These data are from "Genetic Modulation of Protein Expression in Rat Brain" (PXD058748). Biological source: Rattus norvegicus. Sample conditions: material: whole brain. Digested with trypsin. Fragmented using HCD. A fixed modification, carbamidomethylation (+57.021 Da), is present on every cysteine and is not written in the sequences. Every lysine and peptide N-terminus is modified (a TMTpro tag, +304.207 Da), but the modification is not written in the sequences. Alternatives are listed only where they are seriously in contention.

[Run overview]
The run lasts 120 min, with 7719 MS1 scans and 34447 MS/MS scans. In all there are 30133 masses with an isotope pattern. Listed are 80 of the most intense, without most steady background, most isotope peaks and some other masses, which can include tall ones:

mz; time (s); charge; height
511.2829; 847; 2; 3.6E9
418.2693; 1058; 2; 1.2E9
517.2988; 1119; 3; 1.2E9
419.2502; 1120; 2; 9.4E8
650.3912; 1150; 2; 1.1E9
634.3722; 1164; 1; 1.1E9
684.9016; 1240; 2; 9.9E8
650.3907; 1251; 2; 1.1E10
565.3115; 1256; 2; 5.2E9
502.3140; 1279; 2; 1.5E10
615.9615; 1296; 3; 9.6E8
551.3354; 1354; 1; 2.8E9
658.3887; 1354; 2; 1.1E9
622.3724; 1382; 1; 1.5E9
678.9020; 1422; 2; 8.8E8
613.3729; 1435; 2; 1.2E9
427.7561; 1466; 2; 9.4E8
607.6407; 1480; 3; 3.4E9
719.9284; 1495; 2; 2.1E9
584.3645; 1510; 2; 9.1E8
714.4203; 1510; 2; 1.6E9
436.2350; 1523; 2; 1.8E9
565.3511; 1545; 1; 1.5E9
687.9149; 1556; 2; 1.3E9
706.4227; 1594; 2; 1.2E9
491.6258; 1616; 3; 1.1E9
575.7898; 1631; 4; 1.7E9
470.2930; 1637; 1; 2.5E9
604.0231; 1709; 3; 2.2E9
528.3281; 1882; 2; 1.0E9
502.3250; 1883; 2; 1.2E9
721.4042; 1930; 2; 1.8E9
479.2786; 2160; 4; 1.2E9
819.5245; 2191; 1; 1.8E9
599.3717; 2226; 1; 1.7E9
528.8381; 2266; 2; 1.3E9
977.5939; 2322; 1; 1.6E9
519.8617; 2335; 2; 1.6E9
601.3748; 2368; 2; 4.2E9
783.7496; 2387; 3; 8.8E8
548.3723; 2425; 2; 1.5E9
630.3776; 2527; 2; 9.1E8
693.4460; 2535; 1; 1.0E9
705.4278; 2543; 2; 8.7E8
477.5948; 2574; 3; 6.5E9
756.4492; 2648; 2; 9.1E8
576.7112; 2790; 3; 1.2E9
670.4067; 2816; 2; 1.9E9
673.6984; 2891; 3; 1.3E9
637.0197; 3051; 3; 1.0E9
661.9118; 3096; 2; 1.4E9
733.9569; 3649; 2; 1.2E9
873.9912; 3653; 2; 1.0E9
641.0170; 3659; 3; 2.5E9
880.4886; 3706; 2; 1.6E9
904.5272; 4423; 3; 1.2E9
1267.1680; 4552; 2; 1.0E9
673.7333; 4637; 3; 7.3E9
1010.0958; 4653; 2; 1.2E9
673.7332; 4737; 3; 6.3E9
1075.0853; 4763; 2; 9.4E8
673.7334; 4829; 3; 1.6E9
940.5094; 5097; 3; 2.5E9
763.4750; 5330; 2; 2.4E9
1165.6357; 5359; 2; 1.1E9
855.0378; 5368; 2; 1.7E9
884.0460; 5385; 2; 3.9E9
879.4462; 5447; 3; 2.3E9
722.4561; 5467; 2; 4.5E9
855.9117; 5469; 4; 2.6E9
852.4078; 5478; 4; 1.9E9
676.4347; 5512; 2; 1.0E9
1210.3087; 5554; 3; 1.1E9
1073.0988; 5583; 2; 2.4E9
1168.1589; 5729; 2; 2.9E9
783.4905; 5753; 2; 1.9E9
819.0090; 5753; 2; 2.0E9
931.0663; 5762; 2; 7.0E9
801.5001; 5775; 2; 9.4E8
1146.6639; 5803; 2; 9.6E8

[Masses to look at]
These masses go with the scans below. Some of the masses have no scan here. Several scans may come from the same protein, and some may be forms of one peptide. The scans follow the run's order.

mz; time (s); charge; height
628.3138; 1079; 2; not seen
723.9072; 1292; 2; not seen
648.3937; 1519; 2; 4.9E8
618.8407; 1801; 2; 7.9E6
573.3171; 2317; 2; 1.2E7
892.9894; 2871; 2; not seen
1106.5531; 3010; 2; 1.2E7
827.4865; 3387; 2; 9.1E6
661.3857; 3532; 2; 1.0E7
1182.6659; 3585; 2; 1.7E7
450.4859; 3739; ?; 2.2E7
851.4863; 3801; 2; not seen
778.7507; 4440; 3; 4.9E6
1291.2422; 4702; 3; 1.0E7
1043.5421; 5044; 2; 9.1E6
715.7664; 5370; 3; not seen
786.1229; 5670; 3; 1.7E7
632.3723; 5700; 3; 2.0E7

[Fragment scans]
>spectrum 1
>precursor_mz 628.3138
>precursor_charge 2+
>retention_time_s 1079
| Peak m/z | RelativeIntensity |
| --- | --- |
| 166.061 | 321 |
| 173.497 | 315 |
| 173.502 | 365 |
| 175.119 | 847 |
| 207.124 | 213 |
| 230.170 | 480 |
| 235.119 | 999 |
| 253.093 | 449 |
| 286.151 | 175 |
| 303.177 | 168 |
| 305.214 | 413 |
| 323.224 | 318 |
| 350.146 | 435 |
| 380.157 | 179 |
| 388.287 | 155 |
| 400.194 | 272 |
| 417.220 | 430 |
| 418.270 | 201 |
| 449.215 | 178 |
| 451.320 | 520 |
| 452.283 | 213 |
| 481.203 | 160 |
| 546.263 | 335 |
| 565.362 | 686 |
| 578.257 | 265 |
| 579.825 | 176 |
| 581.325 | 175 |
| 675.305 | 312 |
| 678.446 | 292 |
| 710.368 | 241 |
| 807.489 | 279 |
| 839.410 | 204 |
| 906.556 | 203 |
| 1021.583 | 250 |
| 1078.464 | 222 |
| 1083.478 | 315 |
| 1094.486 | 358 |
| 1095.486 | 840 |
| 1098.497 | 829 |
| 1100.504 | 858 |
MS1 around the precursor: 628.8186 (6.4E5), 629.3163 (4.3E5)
Marked peaks: 175.119: y1 | 286.151: y2-17 | 303.177: y2 | 305.214: tag ion | 400.194: y3-17 | 417.220: y3 | 452.283: b1 | 546.263: y4 | 581.325: b2 | 675.305: y5 | 710.368: b3 | 839.410: b4
Top hit: FEEENQR, probability 99%
Protein: ATP-binding cassette sub-family C member 10 (Abcc10, D3ZX04)

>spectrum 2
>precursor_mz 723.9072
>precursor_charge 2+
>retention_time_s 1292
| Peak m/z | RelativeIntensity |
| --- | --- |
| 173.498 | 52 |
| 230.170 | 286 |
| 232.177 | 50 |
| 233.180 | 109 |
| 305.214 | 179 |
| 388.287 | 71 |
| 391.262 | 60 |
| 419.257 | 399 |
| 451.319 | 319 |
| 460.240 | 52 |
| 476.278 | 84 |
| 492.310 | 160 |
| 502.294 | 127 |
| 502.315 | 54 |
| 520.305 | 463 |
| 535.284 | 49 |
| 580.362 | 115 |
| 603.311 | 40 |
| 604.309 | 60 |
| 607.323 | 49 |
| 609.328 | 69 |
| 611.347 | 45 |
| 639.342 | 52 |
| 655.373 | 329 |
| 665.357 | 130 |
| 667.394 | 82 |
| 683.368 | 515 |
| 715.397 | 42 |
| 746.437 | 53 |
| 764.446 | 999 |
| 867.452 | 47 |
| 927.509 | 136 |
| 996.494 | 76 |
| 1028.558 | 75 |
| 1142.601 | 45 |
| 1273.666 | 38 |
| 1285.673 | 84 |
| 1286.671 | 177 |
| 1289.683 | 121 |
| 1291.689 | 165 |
Marked peaks: 305.214: tag ion | 391.262: a1 | 419.257: b1 | 451.319: y1 | 492.310: a2 | 502.294: b2-18 | 520.305: b2 | 580.362: y2 | 655.373: a3 | 665.357: b3-18 | 667.394: y3 | 683.368: b3 | 715.397: precursor-17^2 | 746.437: y4-18 | 764.446: y4 | 867.452: b5 | 927.509: y5 | 996.494: b6 | 1028.558: y6
Top hit: NTYPSEK, probability 99%
Protein: LMBR1 domain containing 2 (Lmbrd2, D3ZUP8)

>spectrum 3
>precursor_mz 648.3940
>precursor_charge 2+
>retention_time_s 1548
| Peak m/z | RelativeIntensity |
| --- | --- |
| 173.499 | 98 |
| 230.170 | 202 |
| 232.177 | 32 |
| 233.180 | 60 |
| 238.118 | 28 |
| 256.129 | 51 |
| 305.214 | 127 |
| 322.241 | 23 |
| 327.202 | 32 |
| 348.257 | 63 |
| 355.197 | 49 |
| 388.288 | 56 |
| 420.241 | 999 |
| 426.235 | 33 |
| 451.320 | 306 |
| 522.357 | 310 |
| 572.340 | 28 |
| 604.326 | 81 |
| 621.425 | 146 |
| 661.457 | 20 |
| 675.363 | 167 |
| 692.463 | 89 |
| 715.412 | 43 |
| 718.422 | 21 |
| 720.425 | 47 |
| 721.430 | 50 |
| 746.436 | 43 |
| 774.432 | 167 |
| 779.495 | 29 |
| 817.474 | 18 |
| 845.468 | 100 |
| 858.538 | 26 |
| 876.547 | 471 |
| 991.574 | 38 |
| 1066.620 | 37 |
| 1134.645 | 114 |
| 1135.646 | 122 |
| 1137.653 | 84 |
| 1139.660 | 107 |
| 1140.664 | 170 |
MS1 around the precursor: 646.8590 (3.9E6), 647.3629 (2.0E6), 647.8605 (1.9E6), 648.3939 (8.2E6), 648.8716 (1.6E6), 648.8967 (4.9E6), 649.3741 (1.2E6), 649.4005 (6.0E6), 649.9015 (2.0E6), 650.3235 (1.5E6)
Marked peaks: 238.118: int PSA-18 | 256.129: int PSA | 305.214: tag ion | 355.197: int PSAV | 420.241: b1 | 426.235: int PSAVA | 451.320: y1 | 522.357: y2 | 604.326: b3 | 621.425: y3 | 675.363: b4 | 692.463: y4 | 746.436: a5 | 774.432: b5 | 779.495: y5 | 817.474: a6 | 845.468: b6 | 858.538: y6-18 | 876.547: y6
Top hit: DPSAVAK, probability 99%
Protein: Glucose-6-phosphate isomerase (Gpi, Q6P6V0)

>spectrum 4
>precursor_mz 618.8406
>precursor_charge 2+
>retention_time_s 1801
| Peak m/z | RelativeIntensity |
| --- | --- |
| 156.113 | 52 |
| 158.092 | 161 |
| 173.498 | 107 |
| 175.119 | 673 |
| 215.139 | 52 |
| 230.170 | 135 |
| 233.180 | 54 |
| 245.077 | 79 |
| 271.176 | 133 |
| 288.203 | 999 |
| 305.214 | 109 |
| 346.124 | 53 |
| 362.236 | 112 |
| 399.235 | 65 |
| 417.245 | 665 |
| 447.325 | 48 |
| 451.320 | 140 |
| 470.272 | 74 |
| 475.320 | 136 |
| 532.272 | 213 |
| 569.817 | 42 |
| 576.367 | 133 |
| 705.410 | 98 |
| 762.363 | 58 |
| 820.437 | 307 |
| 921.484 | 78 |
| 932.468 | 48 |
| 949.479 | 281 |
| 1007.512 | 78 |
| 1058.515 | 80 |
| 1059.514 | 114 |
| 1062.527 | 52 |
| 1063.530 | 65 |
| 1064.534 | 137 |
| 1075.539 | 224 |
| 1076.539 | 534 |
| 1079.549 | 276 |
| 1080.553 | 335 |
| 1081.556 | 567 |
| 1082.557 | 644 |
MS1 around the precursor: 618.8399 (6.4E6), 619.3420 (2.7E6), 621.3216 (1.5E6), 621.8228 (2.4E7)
Marked peaks: 158.092: y1-17 | 175.119: y1 | 215.139: int LT | 245.077: int ED | 271.176: y2-17 | 288.203: y2 | 305.214: tag ion | 346.124: int TED | 362.236: b1 | 399.235: y3-18 | 417.245: y3 | 447.325: a2 | 475.320: b2 | 532.272: y4 | 576.367: b3 | 705.410: b4 | 762.363: y6 | 820.437: b5 | 921.484: a6 | 949.479: b6
Top hit: GLTEDEIR, probability 99%
Protein: Atypical kinase COQ8B, mitochondrial (Coq8b, Q6AY19)

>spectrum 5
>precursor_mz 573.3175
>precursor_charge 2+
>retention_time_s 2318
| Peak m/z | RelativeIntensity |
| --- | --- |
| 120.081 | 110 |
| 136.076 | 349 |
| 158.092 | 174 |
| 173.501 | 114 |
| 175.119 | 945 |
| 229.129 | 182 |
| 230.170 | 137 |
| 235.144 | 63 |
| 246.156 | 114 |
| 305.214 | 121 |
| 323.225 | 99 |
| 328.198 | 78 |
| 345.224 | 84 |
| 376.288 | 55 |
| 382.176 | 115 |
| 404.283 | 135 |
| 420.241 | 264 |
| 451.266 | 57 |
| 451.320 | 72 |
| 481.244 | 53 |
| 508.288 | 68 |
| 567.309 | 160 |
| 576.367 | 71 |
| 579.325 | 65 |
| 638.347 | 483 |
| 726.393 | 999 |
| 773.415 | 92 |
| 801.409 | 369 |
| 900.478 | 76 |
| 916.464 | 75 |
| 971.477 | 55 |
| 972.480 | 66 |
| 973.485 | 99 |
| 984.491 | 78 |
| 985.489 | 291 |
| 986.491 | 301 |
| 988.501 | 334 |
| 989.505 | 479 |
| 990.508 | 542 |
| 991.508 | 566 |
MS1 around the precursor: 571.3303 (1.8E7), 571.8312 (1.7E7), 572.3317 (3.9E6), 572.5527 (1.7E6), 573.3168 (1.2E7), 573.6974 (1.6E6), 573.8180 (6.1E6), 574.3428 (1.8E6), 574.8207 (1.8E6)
Marked peaks: 120.081: immonium F | 136.076: immonium Y | 158.092: y1-17 | 175.119: y1 | 229.129: y2-17 | 246.156: y2 | 305.214: tag ion | 328.198: y3-17 | 345.224: y3 | 382.176: int FAY | 420.241: b1 | 481.244: int FAYV | 508.288: y4 | 567.309: b2 | 579.325: y5 | 638.347: b3 | 726.393: y6 | 773.415: a4 | 801.409: b4 | 900.478: b5
Top hit: DFAYVAR, probability 99%
Protein: Amyloid beta precursor protein binding family B member 1 (Apbb1, P46933)

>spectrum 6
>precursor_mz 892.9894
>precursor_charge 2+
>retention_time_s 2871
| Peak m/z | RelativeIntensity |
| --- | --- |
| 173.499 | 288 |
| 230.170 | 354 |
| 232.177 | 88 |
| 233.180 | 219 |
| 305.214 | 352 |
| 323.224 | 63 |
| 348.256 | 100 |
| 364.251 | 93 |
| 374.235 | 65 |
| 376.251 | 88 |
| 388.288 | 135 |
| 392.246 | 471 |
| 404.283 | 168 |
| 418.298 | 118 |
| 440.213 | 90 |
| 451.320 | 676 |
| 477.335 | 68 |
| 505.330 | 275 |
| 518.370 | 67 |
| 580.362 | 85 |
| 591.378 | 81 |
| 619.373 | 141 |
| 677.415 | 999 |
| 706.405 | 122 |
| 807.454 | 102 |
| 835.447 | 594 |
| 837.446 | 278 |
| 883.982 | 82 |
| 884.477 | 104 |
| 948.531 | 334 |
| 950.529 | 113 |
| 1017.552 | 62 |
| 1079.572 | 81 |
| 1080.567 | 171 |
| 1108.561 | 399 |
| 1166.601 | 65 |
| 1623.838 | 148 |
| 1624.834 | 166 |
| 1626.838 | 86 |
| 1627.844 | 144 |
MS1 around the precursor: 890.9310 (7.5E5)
Marked peaks: 305.214: tag ion | 364.251: a1 | 392.246: b1 | 451.320: y1 | 477.335: a2 | 505.330: b2 | 580.362: y2 | 591.378: a3 | 619.373: b3 | 677.415: y3 | 706.405: b4 | 807.454: a5 | 835.447: b5 | 837.446: y4 | 883.982: precursor-18^2 | 884.477: precursor-17^2 | 948.531: b6 | 950.529: y5 | 1079.572: y6 | 1080.567: a7 | 1108.561: b7 | 1166.601: y7
Top hit: SLNSELCPEK, probability 99%
Protein: Prickle-like protein 1 (Prickle1, Q71QF9)

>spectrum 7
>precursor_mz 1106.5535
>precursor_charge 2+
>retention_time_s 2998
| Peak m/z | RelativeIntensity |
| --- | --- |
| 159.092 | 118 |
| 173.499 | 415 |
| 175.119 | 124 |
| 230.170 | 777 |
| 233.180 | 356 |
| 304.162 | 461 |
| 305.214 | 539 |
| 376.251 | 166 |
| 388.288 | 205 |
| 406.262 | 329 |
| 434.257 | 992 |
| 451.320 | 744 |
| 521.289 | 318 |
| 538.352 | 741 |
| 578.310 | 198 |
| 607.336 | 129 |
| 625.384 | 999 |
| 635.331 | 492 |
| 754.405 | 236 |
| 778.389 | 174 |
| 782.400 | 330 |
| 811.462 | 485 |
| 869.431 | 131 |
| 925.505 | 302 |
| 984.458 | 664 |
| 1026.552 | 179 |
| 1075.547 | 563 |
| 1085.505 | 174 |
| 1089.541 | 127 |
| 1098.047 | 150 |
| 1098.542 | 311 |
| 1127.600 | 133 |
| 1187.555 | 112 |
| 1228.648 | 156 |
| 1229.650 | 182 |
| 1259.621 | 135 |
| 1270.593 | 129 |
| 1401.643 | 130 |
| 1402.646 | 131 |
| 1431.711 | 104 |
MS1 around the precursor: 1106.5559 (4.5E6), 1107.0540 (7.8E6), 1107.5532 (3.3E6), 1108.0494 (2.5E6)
Marked peaks: 159.092: immonium W | 305.214: tag ion | 406.262: a1 | 434.257: b1 | 451.320: y1 | 521.289: b2 | 538.352: y2 | 607.336: a3 | 625.384: y3 | 635.331: b3 | 754.405: a4 | 782.400: b4 | 811.462: y4 | 869.431: b5 | 925.505: y5 | 984.458: b6 | 1026.552: y6 | 1085.505: b7 | 1098.047: precursor-17^2 | 1098.542: precursor-17^2 isotope | 1127.600: y7 | 1228.648: y8 | 1229.650: y8 isotope | 1401.643: b10 | 1402.646: b10 isotope
Top hit: ESNFSDTTTNWSSK, probability 99%
Protein: LMBR1 domain containing 2 (Lmbrd2, D3ZUP8)

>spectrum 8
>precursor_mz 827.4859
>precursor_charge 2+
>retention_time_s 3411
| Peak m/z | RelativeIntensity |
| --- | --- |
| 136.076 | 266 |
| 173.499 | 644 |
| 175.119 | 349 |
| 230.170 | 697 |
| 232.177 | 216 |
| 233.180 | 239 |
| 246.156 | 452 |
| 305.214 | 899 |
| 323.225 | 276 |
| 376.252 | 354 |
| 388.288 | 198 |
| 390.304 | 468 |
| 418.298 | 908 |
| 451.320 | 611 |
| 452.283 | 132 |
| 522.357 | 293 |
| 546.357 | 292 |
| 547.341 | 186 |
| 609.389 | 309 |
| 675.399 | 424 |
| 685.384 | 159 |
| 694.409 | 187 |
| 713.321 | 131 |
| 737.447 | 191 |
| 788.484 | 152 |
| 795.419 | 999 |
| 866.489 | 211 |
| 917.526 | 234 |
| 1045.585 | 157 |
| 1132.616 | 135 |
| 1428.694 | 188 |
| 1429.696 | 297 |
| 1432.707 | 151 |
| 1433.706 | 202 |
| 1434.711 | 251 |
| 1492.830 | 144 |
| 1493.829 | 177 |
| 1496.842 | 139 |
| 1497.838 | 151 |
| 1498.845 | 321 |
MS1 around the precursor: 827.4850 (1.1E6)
Marked peaks: 305.214: tag ion | 390.304: a1 | 418.298: b1 | 451.320: y1 | 522.357: y2 | 546.357: b2 | 609.389: y3 | 675.399: b3 | 737.447: y4 | 788.484: b4 | 866.489: y5 | 917.526: b5 | 1045.585: b6 | 1132.616: b7
Top hit: IQELEQSAK, probability 99%
Protein: Vesicle transport protein SEC20 (Bnip1, Q8VHI8)

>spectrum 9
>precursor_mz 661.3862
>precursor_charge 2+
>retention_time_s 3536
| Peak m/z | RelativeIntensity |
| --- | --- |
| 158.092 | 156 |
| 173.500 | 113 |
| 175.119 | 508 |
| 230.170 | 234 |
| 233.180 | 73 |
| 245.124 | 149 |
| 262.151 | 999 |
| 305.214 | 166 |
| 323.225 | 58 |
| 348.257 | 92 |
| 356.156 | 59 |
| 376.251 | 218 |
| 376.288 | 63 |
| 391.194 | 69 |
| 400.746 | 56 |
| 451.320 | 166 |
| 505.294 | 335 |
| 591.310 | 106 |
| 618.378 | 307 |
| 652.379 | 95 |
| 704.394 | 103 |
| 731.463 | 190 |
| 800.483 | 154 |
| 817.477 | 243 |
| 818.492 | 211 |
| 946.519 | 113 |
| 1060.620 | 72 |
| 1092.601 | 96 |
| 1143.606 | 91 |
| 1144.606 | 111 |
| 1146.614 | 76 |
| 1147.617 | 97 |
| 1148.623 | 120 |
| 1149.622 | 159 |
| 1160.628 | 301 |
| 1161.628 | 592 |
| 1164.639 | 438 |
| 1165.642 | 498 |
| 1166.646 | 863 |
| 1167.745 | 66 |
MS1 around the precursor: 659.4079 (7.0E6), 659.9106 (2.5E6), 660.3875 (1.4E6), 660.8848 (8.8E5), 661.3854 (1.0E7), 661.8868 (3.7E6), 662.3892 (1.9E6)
Marked peaks: 158.092: y1-17 | 175.119: y1 | 245.124: y2-17 | 262.151: y2 | 305.214: tag ion | 348.257: a1 | 376.251: b1 | 391.194: y3 | 505.294: b2 | 591.310: y5 | 618.378: b3 | 652.379: precursor-18^2 | 704.394: y6 | 731.463: b4 | 800.483: b5-18 | 817.477: y7 | 818.492: b5 | 946.519: y8 | 1060.620: b7
Top hit: AEILSLESR, probability 99%
Protein: Ring finger protein 214 (Rnf214, D4A3V4)

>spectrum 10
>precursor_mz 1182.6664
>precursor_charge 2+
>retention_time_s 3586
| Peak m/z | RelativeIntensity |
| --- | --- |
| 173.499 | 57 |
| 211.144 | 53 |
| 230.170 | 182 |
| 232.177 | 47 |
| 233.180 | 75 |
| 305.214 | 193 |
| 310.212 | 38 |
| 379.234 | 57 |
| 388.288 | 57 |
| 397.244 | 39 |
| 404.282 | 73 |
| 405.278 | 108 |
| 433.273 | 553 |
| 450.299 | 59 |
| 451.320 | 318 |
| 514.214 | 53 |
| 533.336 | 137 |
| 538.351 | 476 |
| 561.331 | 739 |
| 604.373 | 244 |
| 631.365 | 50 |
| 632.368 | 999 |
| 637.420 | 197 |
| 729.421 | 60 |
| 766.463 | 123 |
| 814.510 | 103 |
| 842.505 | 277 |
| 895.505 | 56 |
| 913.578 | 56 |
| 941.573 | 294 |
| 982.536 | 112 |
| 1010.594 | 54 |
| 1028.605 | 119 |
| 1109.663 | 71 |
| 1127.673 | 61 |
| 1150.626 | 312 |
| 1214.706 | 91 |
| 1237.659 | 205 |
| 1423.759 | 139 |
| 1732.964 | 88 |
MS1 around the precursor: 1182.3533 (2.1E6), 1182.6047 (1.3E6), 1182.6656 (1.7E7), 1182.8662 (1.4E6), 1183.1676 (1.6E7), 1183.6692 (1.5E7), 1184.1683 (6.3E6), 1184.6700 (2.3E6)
Marked peaks: 211.144: int PL | 305.214: tag ion | 310.212: int PLV | 397.244: int PLVS | 405.278: a1 | 433.273: b1 | 451.320: y1 | 514.214: int PASEE | 533.336: a2 | 538.351: y2 | 561.331: b2 | 604.373: a3 | 632.368: b3 | 637.420: y3 | 729.421: b4 | 766.463: y4 | 814.510: a5 | 842.505: b5 | 895.505: y5 | 913.578: a6 | 941.573: b6 | 982.536: y6 | 1010.594: b7-18 | 1028.605: b7 | 1109.663: b8-18 | 1127.673: b8 | 1150.626: y8 | 1214.706: b9 | 1237.659: y9 | 1423.759: y11 | 1732.964: y14
Top hit: QQAPLVSVSPASEEVSK, probability 99%
Protein: Brefeldin A-inhibited guanine nucleotide-exchange protein 1 (Arfgef1, D4A631)

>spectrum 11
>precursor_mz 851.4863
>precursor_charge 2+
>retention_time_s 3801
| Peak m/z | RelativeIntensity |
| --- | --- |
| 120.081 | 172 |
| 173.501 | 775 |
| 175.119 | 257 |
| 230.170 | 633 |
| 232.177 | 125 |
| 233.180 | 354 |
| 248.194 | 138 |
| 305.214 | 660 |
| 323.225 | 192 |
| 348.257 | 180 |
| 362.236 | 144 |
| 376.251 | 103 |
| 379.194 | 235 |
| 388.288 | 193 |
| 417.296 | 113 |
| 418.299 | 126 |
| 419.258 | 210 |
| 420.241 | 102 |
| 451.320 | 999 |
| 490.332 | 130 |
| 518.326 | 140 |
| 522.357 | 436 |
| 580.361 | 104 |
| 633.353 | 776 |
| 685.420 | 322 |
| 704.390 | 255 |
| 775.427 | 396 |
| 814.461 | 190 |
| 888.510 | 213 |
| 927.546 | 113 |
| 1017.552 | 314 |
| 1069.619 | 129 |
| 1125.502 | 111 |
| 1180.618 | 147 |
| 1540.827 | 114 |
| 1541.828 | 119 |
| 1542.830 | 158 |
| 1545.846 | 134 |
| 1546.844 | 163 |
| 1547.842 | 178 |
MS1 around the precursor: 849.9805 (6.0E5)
Marked peaks: 305.214: tag ion | 362.236: b1 | 419.258: b2 | 451.320: y1 | 490.332: a3 | 518.326: b3 | 522.357: y2 | 633.353: b4 | 685.420: y3 | 704.390: b5 | 775.427: b6 | 814.461: y4 | 888.510: b7 | 927.546: y5 | 1017.552: b8 | 1069.619: y7 | 1180.618: b9
Top hit: GGVDAALEYAK, probability 99%
Protein: Gem-interacting protein (Gmip, D3ZA46)

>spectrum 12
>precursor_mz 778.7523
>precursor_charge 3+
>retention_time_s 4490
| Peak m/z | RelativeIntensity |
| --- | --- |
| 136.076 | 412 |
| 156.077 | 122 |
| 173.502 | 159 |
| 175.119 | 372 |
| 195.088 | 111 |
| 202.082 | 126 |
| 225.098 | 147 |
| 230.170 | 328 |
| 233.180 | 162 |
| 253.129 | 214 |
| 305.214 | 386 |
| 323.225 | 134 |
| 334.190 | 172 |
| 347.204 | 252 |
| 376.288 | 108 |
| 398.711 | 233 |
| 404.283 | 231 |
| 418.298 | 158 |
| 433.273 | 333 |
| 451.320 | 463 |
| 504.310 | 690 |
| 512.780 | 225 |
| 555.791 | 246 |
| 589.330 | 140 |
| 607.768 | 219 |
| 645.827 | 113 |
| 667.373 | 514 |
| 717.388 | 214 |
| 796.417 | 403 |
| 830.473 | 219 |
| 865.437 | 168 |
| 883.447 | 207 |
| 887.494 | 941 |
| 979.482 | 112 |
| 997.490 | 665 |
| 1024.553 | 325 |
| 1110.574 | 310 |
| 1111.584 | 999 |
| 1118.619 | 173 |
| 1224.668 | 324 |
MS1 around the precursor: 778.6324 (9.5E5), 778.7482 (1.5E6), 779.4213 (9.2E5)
Marked peaks: 136.076: immonium Y | 175.119: y1 | 195.088: int HG | 202.082: int SN | 225.098: int SH | 305.214: tag ion | 347.204: y3 | 433.273: b1 | 504.310: b2 | 512.780: y9^2 | 589.330: y5 | 667.373: b3 | 717.388: y6 | 796.417: b4 | 830.473: y7 | 865.437: b5-18 | 883.447: b5 | 887.494: y8 | 979.482: b6-18 | 997.490: b6 | 1024.553: y9 | 1110.574: b7 | 1111.584: y10 | 1224.668: y11
Top hit: QAYESNLISHGLQLEATR, probability 99%
Protein: Anoctamin (Ano6, A0A8I6AA94)

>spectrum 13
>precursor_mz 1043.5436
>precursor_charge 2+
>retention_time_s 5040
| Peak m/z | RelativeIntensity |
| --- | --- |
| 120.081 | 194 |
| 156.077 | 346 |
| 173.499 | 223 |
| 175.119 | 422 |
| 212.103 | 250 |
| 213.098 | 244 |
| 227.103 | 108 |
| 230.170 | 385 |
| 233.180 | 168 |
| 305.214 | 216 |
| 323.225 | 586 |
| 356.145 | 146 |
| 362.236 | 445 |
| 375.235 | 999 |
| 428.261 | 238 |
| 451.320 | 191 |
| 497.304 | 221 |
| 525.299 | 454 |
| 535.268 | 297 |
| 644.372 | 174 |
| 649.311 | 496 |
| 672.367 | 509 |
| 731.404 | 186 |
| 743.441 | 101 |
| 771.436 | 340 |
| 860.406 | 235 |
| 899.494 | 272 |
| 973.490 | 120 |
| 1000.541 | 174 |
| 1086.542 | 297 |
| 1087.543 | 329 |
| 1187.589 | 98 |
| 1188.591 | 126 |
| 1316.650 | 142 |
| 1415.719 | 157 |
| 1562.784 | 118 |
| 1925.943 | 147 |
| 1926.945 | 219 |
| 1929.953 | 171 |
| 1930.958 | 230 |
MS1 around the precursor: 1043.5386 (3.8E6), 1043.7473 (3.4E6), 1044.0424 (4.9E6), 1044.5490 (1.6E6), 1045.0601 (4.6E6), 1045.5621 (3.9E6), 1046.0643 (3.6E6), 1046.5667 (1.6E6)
Marked peaks: 120.081: immonium F | 175.119: y1 | 227.103: int PE | 305.214: tag ion | 356.145: int PEE | 362.236: b1 | 375.235: y3 | 497.304: a2 | 525.299: b2 | 644.372: a3 | 672.367: b3 | 731.404: y6 | 743.441: a4 | 771.436: b4 | 899.494: b5 | 1000.541: b6 | 1086.542: y9 | 1087.543: y9 isotope | 1187.589: y10 | 1188.591: y10 isotope
Top hit: GYFVQTPEELQDSLR, probability 99%
Protein: 2-hydroxyacyl-CoA lyase 1 (Hacl1, Q8CHM7)

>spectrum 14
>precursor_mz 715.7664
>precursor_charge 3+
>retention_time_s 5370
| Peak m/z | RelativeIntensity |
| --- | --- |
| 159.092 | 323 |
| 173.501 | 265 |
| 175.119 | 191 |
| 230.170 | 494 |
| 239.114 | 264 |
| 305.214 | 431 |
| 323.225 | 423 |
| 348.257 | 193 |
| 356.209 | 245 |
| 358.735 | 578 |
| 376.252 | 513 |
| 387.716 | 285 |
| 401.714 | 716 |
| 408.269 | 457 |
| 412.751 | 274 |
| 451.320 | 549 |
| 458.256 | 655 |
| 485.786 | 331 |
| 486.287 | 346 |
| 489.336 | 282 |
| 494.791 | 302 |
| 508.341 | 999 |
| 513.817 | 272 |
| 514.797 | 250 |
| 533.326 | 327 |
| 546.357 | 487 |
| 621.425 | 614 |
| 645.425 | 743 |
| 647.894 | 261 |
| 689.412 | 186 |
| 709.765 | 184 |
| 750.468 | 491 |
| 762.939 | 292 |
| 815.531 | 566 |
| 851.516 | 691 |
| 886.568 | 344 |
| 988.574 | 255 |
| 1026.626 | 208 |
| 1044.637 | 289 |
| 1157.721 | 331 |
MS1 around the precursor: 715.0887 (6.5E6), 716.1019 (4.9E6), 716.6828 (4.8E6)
Marked peaks: 239.114: int HT | 305.214: tag ion | 348.257: a1 | 376.252: b1 | 451.320: y1 | 485.786: y6-18^2 | 486.287: y6-18^2 isotope | 489.336: b2 | 494.791: y6^2 | 508.341: y2 | 546.357: b3 | 621.425: y3 | 645.425: b4 | 647.894: b11^2 | 689.412: b12-18^2 | 709.765: precursor-18^3 | 750.468: y4 | 762.939: b13^2 | 815.531: b6 | 851.516: y5 | 886.568: b7 | 988.574: y6 | 1026.626: b9-18 | 1044.637: b9 | 1157.721: b10
Top hit: ALGVAVATGLHTELGK, probability 99%
Protein: Sarcoplasmic/endoplasmic reticulum calcium ATPase 3 (Atp2a3, P18596)

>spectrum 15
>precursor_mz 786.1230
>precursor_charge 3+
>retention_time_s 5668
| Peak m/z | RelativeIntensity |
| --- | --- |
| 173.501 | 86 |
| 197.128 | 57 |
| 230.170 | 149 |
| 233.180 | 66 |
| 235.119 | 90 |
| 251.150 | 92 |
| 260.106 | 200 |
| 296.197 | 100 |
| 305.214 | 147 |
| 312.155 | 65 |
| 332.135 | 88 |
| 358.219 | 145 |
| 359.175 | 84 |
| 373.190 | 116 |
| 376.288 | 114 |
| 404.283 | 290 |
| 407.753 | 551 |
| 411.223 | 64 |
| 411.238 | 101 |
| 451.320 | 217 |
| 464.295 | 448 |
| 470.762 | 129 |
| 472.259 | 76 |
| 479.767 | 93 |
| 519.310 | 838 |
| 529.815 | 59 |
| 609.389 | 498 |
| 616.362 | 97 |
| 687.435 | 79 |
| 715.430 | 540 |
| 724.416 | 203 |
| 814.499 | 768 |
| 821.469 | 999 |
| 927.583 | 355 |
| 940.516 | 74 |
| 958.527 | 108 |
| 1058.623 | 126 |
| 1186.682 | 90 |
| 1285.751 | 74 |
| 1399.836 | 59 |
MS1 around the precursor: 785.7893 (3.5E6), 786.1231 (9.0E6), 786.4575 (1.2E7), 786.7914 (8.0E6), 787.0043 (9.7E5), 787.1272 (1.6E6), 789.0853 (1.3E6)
Marked peaks: 197.128: int PV | 235.119: int HP | 251.150: int IH | 260.106: int MQ | 296.197: int PVV | 305.214: tag ion | 312.155: int DPV | 359.175: int MQV | 373.190: int IMQ | 376.288: a1 | 404.283: b1 | 411.223: int DPVV | 411.238: y5^2 | 451.320: y1 | 470.762: y6-18^2 | 472.259: int VIMQ | 479.767: y6^2 | 519.310: b2 | 609.389: y3 | 616.362: b3 | 687.435: a4 | 715.430: b4 | 724.416: y4 | 814.499: b5 | 821.469: y5 | 927.583: b6 | 940.516: y6-18 | 958.527: y6 | 1058.623: b7 | 1186.682: b8 | 1285.751: b9
Top hit: VDPVVIMQVIHPDGTK, probability 99%
Protein: NAD-capped RNA hydrolase NUDT12 (Nudt12, A6JR91)

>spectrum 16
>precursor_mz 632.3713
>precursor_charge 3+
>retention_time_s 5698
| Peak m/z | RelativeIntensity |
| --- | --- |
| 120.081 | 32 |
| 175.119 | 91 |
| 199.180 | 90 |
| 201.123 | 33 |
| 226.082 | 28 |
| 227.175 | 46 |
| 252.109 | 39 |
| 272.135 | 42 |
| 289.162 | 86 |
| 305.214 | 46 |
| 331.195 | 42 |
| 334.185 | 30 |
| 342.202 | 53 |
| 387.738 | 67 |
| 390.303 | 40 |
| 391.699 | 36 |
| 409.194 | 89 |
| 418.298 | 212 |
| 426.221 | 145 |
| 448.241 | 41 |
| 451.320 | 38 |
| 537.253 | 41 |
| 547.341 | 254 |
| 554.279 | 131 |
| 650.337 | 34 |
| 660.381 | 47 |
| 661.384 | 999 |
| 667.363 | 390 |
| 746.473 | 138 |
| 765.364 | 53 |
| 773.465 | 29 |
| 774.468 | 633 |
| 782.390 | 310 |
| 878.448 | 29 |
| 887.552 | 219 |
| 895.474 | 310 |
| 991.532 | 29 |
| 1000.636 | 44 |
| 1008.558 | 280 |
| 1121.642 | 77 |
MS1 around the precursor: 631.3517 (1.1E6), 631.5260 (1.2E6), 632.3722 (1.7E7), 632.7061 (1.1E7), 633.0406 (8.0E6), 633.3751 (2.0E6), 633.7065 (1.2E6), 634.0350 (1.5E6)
Marked peaks: 175.119: y1 | 199.180: int LL-28 | 227.175: int LL | 252.109: int HN | 272.135: y2-17 | 289.162: y2 | 305.214: tag ion | 334.185: y5^2 | 342.202: int LLD | 390.303: a1 | 391.699: y6^2 | 409.194: y3-17 | 418.298: b1 | 426.221: y3 | 448.241: y7^2 | 537.253: y4-17 | 547.341: b2 | 554.279: y4 | 650.337: y5-17 | 661.384: b3 | 667.363: y5 | 746.473: a4 | 765.364: y6-17 | 774.468: b4 | 782.390: y6 | 878.448: y7-17 | 887.552: b5 | 895.474: y7 | 991.532: y8-17 | 1000.636: b6 | 1008.558: y8 | 1121.642: y9
Top hit: LENLLLLDLQHNR, probability 99%
Protein: Prolargin (Prelp, Q9EQP5)

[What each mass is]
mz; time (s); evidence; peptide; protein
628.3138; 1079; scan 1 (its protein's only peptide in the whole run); FEEENQR; Abcc10 (rests on one peptide)
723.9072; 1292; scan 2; NTYPSEK; Lmbrd2
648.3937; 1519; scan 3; DPSAVAK; Gpi
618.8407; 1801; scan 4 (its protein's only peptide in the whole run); GLTEDEIR; Coq8b (rests on one peptide)
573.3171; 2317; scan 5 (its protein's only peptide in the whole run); DFAYVAR; Apbb1 (rests on one peptide)
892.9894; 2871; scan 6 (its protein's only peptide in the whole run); SLNSELCPEK; Prickle1 (rests on one peptide)
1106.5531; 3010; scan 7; ESNFSDTTTNWSSK; Lmbrd2
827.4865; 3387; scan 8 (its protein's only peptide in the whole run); IQELEQSAK; Bnip1 (rests on one peptide)
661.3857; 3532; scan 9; AEILSLESR; Rnf214
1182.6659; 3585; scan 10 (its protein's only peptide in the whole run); QQAPLVSVSPASEEVSK; Arfgef1 (rests on one peptide)
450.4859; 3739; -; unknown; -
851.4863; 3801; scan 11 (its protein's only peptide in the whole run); GGVDAALEYAK; Gmip (rests on one peptide)
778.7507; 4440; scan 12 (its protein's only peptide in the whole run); QAYESNLISHGLQLEATR; Ano6 (rests on one peptide)
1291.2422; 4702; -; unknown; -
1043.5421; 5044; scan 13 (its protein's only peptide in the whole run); GYFVQTPEELQDSLR; Hacl1 (rests on one peptide)
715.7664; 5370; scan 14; ALGVAVATGLHTELGK; Atp2a3
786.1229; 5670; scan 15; VDPVVIMQVIHPDGTK; Nudt12
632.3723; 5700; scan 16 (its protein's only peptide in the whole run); LENLLLLDLQHNR; Prelp (rests on one peptide)

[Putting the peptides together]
- Scans 2 and 7: 2 peptides of LMBR1 domain containing 2 (Lmbrd2, D3ZUP8). These scans cover residues 298-304 and 622-635 of its 694 residues.